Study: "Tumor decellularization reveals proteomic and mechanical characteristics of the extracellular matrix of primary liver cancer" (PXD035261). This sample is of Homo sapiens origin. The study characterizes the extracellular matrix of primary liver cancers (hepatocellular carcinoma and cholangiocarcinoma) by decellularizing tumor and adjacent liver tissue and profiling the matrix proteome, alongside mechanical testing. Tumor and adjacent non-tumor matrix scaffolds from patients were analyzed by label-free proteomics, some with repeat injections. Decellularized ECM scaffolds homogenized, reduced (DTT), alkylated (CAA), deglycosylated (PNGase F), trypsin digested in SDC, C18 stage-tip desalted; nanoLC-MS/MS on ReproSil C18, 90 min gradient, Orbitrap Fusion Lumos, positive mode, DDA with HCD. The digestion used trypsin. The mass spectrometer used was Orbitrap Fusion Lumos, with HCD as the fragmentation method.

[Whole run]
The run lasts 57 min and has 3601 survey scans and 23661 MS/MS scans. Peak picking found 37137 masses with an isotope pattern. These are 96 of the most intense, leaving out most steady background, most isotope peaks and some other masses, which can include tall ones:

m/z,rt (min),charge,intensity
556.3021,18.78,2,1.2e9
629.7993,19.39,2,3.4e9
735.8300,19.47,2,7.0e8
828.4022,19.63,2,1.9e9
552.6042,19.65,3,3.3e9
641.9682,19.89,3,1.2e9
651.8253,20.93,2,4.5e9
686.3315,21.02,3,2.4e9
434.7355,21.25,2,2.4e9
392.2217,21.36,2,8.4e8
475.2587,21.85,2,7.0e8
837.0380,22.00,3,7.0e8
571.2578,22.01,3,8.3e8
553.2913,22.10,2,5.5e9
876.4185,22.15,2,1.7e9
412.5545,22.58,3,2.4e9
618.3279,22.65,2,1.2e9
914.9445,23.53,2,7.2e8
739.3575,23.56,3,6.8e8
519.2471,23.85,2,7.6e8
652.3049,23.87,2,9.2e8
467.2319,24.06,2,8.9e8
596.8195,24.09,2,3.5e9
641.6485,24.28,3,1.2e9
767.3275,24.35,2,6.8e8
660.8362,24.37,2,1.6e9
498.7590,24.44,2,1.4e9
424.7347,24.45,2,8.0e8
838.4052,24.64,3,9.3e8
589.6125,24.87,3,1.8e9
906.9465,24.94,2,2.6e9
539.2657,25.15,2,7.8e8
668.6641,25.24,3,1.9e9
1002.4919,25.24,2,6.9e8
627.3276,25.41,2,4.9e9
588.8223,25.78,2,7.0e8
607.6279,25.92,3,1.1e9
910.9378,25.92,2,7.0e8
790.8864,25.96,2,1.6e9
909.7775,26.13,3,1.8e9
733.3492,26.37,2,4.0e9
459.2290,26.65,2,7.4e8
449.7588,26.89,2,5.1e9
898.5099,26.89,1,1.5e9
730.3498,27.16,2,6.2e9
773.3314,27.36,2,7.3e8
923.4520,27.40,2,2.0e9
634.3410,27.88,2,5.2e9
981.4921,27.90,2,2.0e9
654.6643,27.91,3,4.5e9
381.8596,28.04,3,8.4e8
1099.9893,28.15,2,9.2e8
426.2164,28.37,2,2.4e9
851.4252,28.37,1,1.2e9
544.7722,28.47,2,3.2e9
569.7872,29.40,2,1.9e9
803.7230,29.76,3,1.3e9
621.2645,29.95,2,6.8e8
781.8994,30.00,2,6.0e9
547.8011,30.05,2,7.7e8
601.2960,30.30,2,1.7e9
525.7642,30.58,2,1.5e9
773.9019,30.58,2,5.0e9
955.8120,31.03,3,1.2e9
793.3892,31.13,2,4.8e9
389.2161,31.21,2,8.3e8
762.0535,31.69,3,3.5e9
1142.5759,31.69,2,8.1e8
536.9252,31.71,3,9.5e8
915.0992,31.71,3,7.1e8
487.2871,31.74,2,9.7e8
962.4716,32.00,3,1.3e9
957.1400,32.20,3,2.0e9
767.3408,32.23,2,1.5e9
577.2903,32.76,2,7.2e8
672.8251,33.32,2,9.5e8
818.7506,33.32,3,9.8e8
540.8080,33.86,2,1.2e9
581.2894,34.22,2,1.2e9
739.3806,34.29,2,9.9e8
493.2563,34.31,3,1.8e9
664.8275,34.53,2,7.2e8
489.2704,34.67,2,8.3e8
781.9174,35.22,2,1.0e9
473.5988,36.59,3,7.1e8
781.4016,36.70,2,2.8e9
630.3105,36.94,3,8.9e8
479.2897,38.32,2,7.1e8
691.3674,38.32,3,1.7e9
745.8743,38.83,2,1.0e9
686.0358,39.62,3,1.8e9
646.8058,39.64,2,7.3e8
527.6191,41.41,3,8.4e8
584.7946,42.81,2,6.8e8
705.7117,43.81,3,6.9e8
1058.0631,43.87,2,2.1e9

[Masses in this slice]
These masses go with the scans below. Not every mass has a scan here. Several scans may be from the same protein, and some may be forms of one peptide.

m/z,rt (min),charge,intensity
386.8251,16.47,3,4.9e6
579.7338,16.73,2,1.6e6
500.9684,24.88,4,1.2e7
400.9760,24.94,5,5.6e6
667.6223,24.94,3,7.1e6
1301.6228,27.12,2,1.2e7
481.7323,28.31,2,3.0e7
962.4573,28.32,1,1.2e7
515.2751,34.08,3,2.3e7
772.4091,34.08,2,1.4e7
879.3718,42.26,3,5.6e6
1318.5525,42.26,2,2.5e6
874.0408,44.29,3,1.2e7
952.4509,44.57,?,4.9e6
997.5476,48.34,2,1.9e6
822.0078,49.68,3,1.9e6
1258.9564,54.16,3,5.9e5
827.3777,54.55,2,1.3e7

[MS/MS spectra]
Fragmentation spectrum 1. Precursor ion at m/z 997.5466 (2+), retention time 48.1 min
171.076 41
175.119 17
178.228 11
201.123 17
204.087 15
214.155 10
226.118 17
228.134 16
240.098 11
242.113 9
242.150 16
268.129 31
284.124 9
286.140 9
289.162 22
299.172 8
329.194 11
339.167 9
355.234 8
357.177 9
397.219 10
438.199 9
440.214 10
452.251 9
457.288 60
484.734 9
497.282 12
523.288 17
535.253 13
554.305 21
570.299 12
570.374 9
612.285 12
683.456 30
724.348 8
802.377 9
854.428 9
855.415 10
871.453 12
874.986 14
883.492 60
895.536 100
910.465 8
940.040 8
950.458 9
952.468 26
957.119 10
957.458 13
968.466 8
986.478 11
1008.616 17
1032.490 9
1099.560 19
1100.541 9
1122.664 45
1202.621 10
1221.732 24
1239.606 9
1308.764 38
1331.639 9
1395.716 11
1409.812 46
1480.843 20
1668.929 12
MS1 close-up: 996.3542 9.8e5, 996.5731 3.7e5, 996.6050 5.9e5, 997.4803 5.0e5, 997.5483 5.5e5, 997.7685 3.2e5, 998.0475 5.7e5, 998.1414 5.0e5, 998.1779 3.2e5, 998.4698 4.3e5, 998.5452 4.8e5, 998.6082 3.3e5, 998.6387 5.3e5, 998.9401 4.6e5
Interpretation: DLPSTATSVNIPDLLPGRK (high)
Source protein: Fibronectin (FN1, P02751)
Annotated peaks:
mz,ion
201.123,a2
228.134,NI internal
268.129,PST-H2O internal
286.140,PST internal
357.177,PSTA internal
440.214,NIPD internal
457.288,y4
570.374,y5
683.456,y6
854.428,b9-H2O
874.986,y17-NH3²⁺
883.492,y17²⁺
895.536,y8
940.040,y18²⁺
968.466,b10-H2O
986.478,b10
1008.616,y9
1099.560,b11
1122.664,y10
1221.732,y11
1308.764,y12
1409.812,y13
1480.843,y14
1668.929,y16

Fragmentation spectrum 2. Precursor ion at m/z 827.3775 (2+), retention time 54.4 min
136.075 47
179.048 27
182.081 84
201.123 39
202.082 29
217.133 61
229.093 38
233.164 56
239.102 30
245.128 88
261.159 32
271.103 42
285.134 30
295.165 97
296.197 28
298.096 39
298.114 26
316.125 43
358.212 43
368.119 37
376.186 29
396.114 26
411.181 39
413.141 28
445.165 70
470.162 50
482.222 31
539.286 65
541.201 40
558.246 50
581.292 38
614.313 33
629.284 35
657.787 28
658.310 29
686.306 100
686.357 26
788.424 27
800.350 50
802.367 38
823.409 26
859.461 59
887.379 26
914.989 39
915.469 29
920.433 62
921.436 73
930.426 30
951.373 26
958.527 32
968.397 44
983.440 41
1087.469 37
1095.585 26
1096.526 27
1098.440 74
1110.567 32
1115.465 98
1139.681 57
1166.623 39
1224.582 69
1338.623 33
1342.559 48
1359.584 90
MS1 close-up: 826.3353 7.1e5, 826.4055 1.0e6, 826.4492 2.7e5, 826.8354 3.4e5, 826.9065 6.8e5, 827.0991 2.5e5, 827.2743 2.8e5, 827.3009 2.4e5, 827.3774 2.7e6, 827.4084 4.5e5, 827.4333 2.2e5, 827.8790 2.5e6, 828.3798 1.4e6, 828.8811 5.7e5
Interpretation: GGNSNGALC(cam)HFPFLY (high)
Source protein: Fibronectin (FN1, P02751)
Annotated peaks:
mz,ion
136.075,immonium Y
182.081,y1
202.082,NS internal
217.133,FP-CO internal
229.093,b3
233.164,FL-CO internal
245.128,FP internal
261.159,FL internal
285.134,HF internal
295.165,y2
298.096,C(cam)H internal
298.114,b4-H2O
316.125,b4
358.212,PFL internal
411.181,LC(cam)H internal
413.141,b5-NH3
445.165,C(cam)HF internal
470.162,b6-NH3
539.286,y4
541.201,b7-NH3
558.246,LC(cam)HF internal
686.357,y5
823.409,y6
951.373,b10-NH3
968.397,b10
983.440,y7
1087.469,a11
1096.526,y8
1098.440,b11-NH3
1115.465,b11
1224.582,y10
1338.623,y11
1342.559,b13-NH3
1359.584,b13

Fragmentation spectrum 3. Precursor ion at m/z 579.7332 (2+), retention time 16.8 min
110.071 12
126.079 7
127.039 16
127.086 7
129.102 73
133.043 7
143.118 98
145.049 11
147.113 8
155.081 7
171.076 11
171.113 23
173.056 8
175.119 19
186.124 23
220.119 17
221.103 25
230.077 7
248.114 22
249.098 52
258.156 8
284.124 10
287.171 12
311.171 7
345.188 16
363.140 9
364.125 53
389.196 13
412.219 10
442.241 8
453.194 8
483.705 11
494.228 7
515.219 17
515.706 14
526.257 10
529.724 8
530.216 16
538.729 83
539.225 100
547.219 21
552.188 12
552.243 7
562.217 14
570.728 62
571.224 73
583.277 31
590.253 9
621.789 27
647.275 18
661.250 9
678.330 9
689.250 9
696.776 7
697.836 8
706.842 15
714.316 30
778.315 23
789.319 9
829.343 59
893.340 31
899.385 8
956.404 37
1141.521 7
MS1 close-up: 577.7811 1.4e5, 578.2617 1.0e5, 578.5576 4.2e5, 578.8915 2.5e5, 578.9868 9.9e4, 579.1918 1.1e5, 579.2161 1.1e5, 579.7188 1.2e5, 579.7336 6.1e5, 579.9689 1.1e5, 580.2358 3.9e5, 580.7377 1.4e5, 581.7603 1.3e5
Interpretation: QHDMGHMM(ox)R (low) or QHDMGHM(ox)MR (low)
Source protein: Fibronectin (FN1, P02751)
Annotated peaks (first sequence):
mz,ion
110.071,immonium H
175.119,y1
248.114,b2-H2O
249.098,b2-NH3
258.156,y2-CH4SO
363.140,b3-H2O
364.125,b3-NH3
389.196,y3-CH4SO
453.194,y3
483.705,y8-CH4SO²⁺
515.706,y8²⁺
526.257,y4-CH4SO
552.188,b5-NH3
570.728,parent-H2O²⁺
571.224,parent-NH3²⁺
583.277,y5-CH4SO
590.253,y4
647.275,y5
689.250,b6-NH3
714.316,y6-CH4SO
778.315,y6
829.343,y7-CH4SO
893.340,y7

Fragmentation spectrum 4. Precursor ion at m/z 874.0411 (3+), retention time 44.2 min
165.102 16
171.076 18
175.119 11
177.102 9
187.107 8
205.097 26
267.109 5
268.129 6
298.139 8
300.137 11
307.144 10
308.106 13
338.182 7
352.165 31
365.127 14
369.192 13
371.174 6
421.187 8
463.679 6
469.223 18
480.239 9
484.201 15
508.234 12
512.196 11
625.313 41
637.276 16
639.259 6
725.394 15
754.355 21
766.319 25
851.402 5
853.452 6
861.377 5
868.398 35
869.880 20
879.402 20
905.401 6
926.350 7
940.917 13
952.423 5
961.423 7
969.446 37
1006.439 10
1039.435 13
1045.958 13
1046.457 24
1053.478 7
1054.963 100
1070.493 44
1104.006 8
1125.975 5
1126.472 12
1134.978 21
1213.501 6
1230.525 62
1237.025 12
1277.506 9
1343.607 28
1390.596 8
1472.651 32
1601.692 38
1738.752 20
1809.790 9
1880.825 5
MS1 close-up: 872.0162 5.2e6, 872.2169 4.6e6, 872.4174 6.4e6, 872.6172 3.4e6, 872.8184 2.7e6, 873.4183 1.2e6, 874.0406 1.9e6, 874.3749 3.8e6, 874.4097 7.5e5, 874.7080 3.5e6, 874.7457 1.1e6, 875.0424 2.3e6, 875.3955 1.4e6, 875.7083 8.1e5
Interpretation: FGFC(cam)PMAAHEEIC(cam)TTNEGVMYR (high)
Source protein: Fibronectin (FN1, P02751)
Annotated peaks:
mz,ion
175.119,y1
177.102,a2
205.097,b2
267.109,HE internal
300.137,PMA internal
308.106,FC(cam) internal
338.182,y2
352.165,b3
365.127,GFC(cam) internal
371.174,PMAA internal
469.223,y3
484.201,a4
508.234,PMAAH internal
512.196,b4
625.313,y5
637.276,PMAAHE internal
639.259,b11²⁺
754.355,y6
868.398,y7
869.880,y14²⁺
905.401,y15²⁺
940.917,y16²⁺
952.423,y8-NH3
969.446,y8
1006.439,y17²⁺
1045.958,y18-H2O²⁺
1046.457,y18-NH3²⁺
1054.963,y18²⁺
1070.493,y9
1125.975,y19-H2O²⁺
1126.472,y19-NH3²⁺
1134.978,y19²⁺
1213.501,y10-NH3
1230.525,y10
1237.025,y21²⁺
1277.506,b11
1343.607,y11
1390.596,b12
1472.651,y12
1601.692,y13
1738.752,y14
1809.790,y15
1880.825,y16

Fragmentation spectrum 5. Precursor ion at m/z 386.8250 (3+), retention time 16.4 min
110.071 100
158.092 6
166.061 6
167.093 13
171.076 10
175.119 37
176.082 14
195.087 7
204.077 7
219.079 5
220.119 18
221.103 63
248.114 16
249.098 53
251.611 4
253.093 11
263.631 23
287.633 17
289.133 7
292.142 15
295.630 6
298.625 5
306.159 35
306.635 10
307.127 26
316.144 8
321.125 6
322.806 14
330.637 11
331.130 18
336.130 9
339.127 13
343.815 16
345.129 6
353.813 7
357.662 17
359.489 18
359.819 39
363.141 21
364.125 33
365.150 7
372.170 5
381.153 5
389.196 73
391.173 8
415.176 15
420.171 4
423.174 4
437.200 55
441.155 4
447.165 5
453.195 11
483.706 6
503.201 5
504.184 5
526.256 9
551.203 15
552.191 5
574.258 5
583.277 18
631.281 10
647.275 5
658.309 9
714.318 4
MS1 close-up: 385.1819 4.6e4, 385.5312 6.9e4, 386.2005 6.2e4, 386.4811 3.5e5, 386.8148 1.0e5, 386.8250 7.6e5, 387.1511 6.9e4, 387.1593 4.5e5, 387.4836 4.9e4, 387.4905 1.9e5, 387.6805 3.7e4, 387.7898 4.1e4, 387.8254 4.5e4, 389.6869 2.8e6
Interpretation: QHDM(ox)GHMMR (high)
Source protein: Fibronectin (FN1, P02751)
Annotated peaks:
mz,ion
110.071,immonium H
158.092,y1-NH3
175.119,y1
248.114,b2-H2O
249.098,b2-NH3
287.633,y4²⁺
289.133,y2-NH3
306.159,y2
316.144,y5²⁺
363.141,b3-H2O
364.125,b3-NH3
381.153,b3
420.171,y3-NH3
437.200,y3
574.258,y4
631.281,y5
714.318,y6-CH4SO

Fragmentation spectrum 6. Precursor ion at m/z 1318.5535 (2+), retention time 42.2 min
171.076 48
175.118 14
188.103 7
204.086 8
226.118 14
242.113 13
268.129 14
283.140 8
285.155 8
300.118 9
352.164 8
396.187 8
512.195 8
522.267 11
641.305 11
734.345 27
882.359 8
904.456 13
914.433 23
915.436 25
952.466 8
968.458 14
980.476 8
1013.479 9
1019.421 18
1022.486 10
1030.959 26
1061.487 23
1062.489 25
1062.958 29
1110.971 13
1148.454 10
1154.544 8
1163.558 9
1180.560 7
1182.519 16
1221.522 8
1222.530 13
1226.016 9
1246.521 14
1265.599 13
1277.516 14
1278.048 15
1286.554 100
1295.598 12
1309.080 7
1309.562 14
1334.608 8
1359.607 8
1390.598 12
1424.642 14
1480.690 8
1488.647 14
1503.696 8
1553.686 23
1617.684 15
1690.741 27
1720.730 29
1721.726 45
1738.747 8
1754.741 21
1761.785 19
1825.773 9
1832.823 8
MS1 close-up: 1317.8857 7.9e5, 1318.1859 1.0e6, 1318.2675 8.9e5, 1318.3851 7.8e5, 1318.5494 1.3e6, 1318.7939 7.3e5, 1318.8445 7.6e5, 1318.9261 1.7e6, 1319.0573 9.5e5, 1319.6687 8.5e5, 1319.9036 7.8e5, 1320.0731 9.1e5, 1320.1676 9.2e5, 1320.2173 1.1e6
Relative to scan 4, the neutral mass is about 15.99 Da heavier. The peaks in common include that scan's b3, b4, b11, b12 and y1. Moved by the same mass: scan 4's y5 to 641.305, y10 to 1246.521, y11 to 1359.607, y12 to 1488.647, y13 to 1617.684.
Interpretation: FGFC(cam)PMAAHEEIC(cam)TTNEGVM(ox)YR (fairly high)
Source protein: Fibronectin (FN1, P02751)
Annotated peaks:
mz,ion
175.118,y1
352.164,b3
512.195,b4
641.305,y5
882.359,b8
1019.421,b9
1022.486,y9-CH4SO
1030.959,y18-CH4SO²⁺
1062.958,y18²⁺
1148.454,b10
1182.519,y10-CH4SO
1246.521,y10
1277.516,b11
1286.554,parent-CH4SO²⁺
1295.598,y11-CH4SO
1309.562,parent-H2O²⁺
1359.607,y11
1390.598,b12
1424.642,y12-CH4SO
1488.647,y12
1553.686,y13-CH4SO
1617.684,y13
1690.741,y14-CH4SO
1754.741,y14
1761.785,y15-CH4SO
1825.773,y15
1832.823,y16-CH4SO

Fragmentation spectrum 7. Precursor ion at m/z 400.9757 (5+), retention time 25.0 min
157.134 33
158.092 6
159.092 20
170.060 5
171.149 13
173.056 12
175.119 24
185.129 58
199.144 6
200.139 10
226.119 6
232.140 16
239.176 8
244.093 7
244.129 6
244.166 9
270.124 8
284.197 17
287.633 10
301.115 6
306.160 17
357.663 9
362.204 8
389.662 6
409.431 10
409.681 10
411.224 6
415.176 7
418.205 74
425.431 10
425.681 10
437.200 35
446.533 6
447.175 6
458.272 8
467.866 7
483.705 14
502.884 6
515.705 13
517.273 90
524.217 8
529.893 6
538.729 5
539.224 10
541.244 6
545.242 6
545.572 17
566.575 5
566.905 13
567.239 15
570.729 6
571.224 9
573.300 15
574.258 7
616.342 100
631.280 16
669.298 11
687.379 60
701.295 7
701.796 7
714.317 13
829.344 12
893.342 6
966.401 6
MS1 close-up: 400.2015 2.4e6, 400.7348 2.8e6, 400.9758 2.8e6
Relative to scan 5, the neutral mass is about 842.39 Da heavier. Shared peaks include scan 5's y1, y2, y3, y4, y4²⁺ and y5.
Interpretation: IGDQWDKQHDM(ox)GHMMR (high)
Source protein: Fibronectin (FN1, P02751)
Annotated peaks:
mz,ion
158.092,y1-NH3
159.092,immonium W
175.119,y1
287.633,y4²⁺
301.115,GDQ internal
306.160,y2
357.663,y6-CH4SO²⁺
389.662,y6²⁺
415.176,y7-CH4SO²⁺
437.200,y3
447.175,y7²⁺
467.866,y11³⁺
483.705,y8-CH4SO²⁺
515.705,y8²⁺
529.893,y12³⁺
570.729,y9-H2O²⁺
571.224,y9-NH3²⁺
574.258,y4
631.280,y5
669.298,y11-CH4SO²⁺
701.295,y11²⁺
701.796,y11²⁺ isotope
714.317,y6-CH4SO
829.344,y7-CH4SO
893.342,y7
966.401,y8-CH4SO

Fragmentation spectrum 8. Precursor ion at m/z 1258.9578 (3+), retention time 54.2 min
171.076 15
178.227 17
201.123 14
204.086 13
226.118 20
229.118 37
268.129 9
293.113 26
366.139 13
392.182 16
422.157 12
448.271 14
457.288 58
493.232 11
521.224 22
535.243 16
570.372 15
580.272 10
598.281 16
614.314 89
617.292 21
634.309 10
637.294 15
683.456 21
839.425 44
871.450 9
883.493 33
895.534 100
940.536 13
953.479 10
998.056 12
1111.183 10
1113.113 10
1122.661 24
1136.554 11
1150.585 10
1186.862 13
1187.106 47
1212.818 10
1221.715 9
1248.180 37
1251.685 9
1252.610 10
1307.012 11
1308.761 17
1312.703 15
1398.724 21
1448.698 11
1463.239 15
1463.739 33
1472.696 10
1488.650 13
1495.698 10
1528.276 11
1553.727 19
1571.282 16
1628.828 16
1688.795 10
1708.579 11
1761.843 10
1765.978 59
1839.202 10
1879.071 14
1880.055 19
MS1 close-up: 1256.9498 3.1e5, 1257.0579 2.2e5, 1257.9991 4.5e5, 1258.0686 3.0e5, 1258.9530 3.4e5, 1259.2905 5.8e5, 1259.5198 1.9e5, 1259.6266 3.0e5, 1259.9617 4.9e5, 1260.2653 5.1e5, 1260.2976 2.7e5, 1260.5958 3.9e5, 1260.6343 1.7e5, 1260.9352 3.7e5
Relative to scan 1, the neutral mass is about 1780.77 Da heavier. Recurring here: scan 1's y4, y5, y6, y8, y10, y12 and y17²⁺.
Interpretation: VEYELSEEGDEPQYLDLPSTATSVNIPDLLPGRK (high)
Source protein: Fibronectin (FN1, P02751)
Annotated peaks:
mz,ion
201.123,a2
226.118,PQ internal
229.118,b2
293.113,EY internal
392.182,b3
422.157,EYE internal
448.271,y8²⁺
457.288,y4
493.232,a4
521.224,b4
535.243,EYEL internal
570.372,y5
617.292,PQYLD internal
634.309,b5
683.456,y6
883.493,y17²⁺
895.534,y8
1122.661,y10
1248.180,y23²⁺
1308.761,y12
1312.703,y24²⁺
1398.724,y26²⁺
1463.239,y27²⁺
1463.739,y27²⁺ isotope
1571.282,y29²⁺
1765.978,y17
1879.071,y18

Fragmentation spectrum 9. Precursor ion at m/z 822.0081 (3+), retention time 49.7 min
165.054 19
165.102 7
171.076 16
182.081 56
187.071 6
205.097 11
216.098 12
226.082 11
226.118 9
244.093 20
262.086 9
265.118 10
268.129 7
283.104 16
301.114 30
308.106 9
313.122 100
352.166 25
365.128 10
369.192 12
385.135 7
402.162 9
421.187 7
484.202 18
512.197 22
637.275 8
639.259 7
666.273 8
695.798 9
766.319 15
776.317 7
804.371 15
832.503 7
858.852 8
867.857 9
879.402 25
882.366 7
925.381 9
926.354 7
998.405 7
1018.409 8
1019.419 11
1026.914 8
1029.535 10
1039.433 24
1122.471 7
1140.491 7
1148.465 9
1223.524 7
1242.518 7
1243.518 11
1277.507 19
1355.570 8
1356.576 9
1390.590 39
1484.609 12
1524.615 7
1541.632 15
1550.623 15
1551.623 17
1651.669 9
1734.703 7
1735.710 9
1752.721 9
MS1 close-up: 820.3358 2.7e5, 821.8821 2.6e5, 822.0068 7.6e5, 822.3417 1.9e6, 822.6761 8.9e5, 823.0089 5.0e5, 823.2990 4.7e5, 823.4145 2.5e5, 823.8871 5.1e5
Compared with scan 4, this peptide measures about 156.10 Da lighter. Shared peaks include scan 4's b2, b3, b4, b11, b11²⁺ and b12. Moved by the same mass: scan 4's y2 to 182.081 (y1 here), y3 to 313.122 (y2 here).
Interpretation: FGFC(cam)PMAAHEEIC(cam)TTNEGVMY (high)
Source protein: Fibronectin (FN1, P02751)
Annotated peaks:
mz,ion
182.081,y1
187.071,EG internal
205.097,b2
216.098,TN internal
226.082,NE-H2O internal
244.093,NE internal
262.086,C(cam)T internal
283.104,NEG-H2O internal
301.114,NEG internal
308.106,FC(cam) internal
313.122,y2
352.166,b3
365.128,GFC(cam) internal
402.162,TNEG internal
484.202,a4
512.197,b4
637.275,PMAAHE internal
639.259,b11²⁺
695.798,b12²⁺
867.857,b15-H2O²⁺
882.366,b8
998.405,b17²⁺
1018.409,b18-NH3²⁺
1019.419,b9
1026.914,b18²⁺
1148.465,b10
1277.507,b11
1390.590,b12
1550.623,b13
1551.623,b13 isotope
1651.669,b14
1734.703,b15-H2O
1735.710,b15-H2O isotope
1752.721,b15

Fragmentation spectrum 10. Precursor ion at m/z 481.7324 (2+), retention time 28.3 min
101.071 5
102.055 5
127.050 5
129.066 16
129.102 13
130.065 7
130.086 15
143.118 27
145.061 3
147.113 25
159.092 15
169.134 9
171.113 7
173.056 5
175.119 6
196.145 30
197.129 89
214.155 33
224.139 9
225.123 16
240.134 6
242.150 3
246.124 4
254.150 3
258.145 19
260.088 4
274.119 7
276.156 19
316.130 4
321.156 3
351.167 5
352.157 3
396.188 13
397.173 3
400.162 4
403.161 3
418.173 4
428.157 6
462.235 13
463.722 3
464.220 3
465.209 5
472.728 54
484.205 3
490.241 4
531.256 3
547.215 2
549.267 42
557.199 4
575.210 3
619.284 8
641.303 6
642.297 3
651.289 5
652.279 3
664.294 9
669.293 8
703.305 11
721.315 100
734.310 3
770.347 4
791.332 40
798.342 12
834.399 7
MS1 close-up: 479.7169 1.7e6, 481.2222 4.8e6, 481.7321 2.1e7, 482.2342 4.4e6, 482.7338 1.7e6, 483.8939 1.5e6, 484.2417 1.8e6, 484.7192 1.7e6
Interpretation: QIGDSWEK (high)
Source protein: Fibronectin (FN1, P02751)
Annotated peaks:
mz,ion
101.071,a1
102.055,immonium E
129.102,y1-H2O
130.086,y1-NH3
143.118,IG-CO internal
145.061,GD-CO internal
147.113,y1
159.092,immonium W
171.113,IG internal
173.056,GD internal
214.155,a2
224.139,b2-H2O
225.123,b2-NH3
242.150,b2
246.124,SW-CO internal
258.145,y2-H2O
260.088,GDS internal
274.119,SW internal
276.156,y2
316.130,WE internal
352.157,y6-H2O²⁺
396.188,b4-H2O
397.173,b4-NH3
403.161,SWE internal
462.235,y3
472.728,parent-H2O²⁺
484.205,b5-NH3
531.256,y4-H2O
549.267,y4
664.294,y5
669.293,b6-H2O
703.305,y6-H2O
721.315,y6
798.342,b7-H2O
834.399,y7

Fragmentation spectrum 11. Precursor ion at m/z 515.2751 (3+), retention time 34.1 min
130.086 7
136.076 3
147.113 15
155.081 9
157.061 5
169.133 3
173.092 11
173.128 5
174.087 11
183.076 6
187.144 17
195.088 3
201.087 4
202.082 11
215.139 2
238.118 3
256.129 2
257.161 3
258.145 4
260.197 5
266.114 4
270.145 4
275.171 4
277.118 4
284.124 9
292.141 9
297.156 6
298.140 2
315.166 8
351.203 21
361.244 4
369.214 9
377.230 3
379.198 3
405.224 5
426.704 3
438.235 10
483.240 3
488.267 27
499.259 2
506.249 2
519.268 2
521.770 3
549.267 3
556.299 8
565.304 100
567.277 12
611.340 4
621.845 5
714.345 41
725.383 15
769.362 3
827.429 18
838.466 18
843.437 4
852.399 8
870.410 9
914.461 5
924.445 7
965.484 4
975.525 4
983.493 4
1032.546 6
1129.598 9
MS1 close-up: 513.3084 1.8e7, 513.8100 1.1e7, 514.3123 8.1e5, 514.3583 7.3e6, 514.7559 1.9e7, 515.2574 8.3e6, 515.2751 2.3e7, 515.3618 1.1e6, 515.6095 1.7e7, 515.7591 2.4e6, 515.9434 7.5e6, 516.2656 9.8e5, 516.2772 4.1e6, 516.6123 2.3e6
Interpretation: EATIPGHLNSYTIK (high)
Source protein: Fibronectin (FN1, P02751)
Annotated peaks:
mz,ion
130.086,y1-NH3
136.076,immonium Y
147.113,y1
155.081,PG internal
173.092,a2
183.076,b2-H2O
187.144,TI-CO internal
195.088,GH internal
201.087,b2
215.139,TI internal
260.197,y2
284.124,b3-H2O
292.141,PGH internal
361.244,y3
369.214,TIPG internal
405.224,IPGH internal
488.267,y8²⁺
519.268,PGHLN internal
556.299,y10-H2O²⁺
565.304,y10²⁺
611.340,y5
621.845,y11²⁺
725.383,y6
838.466,y7
975.525,y8
1032.546,y9
1129.598,y10
Likely co-fragmented peptide: NSLFEYQK (2+), giving b2 202.082, y2 275.171, b3 315.166, y3 438.235, y4 567.277, y5 714.345, y6 827.429, y7 914.461

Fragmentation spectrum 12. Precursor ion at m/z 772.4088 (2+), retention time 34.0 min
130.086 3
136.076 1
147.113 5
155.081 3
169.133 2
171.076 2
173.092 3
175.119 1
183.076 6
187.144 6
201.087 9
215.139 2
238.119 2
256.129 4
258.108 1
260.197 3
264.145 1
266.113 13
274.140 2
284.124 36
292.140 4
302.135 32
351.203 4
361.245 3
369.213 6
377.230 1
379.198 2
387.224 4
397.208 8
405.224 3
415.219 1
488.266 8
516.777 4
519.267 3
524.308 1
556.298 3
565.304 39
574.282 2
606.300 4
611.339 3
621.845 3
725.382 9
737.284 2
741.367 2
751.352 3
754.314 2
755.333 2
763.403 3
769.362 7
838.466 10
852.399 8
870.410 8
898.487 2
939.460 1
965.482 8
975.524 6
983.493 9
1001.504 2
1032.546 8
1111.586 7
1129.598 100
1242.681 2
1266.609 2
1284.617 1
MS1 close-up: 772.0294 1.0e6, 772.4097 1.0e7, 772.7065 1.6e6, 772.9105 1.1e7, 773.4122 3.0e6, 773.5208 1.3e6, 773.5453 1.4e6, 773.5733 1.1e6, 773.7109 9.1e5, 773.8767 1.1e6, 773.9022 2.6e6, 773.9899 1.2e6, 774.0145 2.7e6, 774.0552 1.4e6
Same neutral mass as scan 11, in a different charge state and at about the same time. Shared peaks include scan 11's y6, y7, y8, y8²⁺, y9, y10, y10²⁺ and y11²⁺.
Interpretation: EATIPGHLNSYTIK (high)
Source protein: Fibronectin (FN1, P02751)
Annotated peaks:
mz,ion
130.086,y1-NH3
136.076,immonium Y
147.113,y1
155.081,PG internal
173.092,a2
183.076,b2-H2O
187.144,TI-CO internal
201.087,b2
215.139,TI internal
260.197,y2
274.140,a3
284.124,b3-H2O
292.140,PGH internal
302.135,b3
361.245,y3
369.213,TIPG internal
387.224,a4
397.208,b4-H2O
405.224,IPGH internal
415.219,b4
488.266,y8²⁺
516.777,y9²⁺
519.267,PGHLN internal
524.308,y4
556.298,y10-H2O²⁺
565.304,y10²⁺
606.300,PGHLNS internal
611.339,y5
621.845,y11²⁺
725.382,y6
763.403,parent-H2O²⁺
838.466,y7
975.524,y8
1032.546,y9
1111.586,y10-H2O
1129.598,y10
1242.681,y11
1266.609,b12-H2O
1284.617,b12

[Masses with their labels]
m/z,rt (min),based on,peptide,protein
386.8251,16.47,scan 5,QHDM(ox)GHMMR,FN1
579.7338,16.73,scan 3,QHDMGHMM(ox)R (site uncertain),FN1
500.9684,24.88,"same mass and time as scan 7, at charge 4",IGDQWDKQHDM(ox)GHMMR,FN1
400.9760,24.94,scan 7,IGDQWDKQHDM(ox)GHMMR,FN1
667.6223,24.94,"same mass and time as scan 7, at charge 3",IGDQWDKQHDM(ox)GHMMR,FN1
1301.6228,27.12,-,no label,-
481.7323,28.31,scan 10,QIGDSWEK,FN1
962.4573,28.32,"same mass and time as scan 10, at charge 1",QIGDSWEK,FN1
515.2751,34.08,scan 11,EATIPGHLNSYTIK,FN1
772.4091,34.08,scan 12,EATIPGHLNSYTIK,FN1
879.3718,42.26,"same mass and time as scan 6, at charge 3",FGFC(cam)PMAAHEEIC(cam)TTNEGVM(ox)YR,FN1
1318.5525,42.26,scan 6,FGFC(cam)PMAAHEEIC(cam)TTNEGVM(ox)YR,FN1
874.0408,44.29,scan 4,FGFC(cam)PMAAHEEIC(cam)TTNEGVMYR,FN1
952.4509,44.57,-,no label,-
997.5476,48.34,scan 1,DLPSTATSVNIPDLLPGRK,FN1
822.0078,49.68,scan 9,FGFC(cam)PMAAHEEIC(cam)TTNEGVMY,FN1
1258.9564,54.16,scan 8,VEYELSEEGDEPQYLDLPSTATSVNIPDLLPGRK,FN1
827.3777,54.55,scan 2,GGNSNGALC(cam)HFPFLY,FN1

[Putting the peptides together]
- Scans 1, 2, 3, 4, 5, 6, 7, 8, 9, 10, 11 and 12: 9 peptides of Fibronectin (FN1, P02751). These scans cover residues 412-426, 458-495, 571-578, 656-669 and 752-785 of its 2477 residues.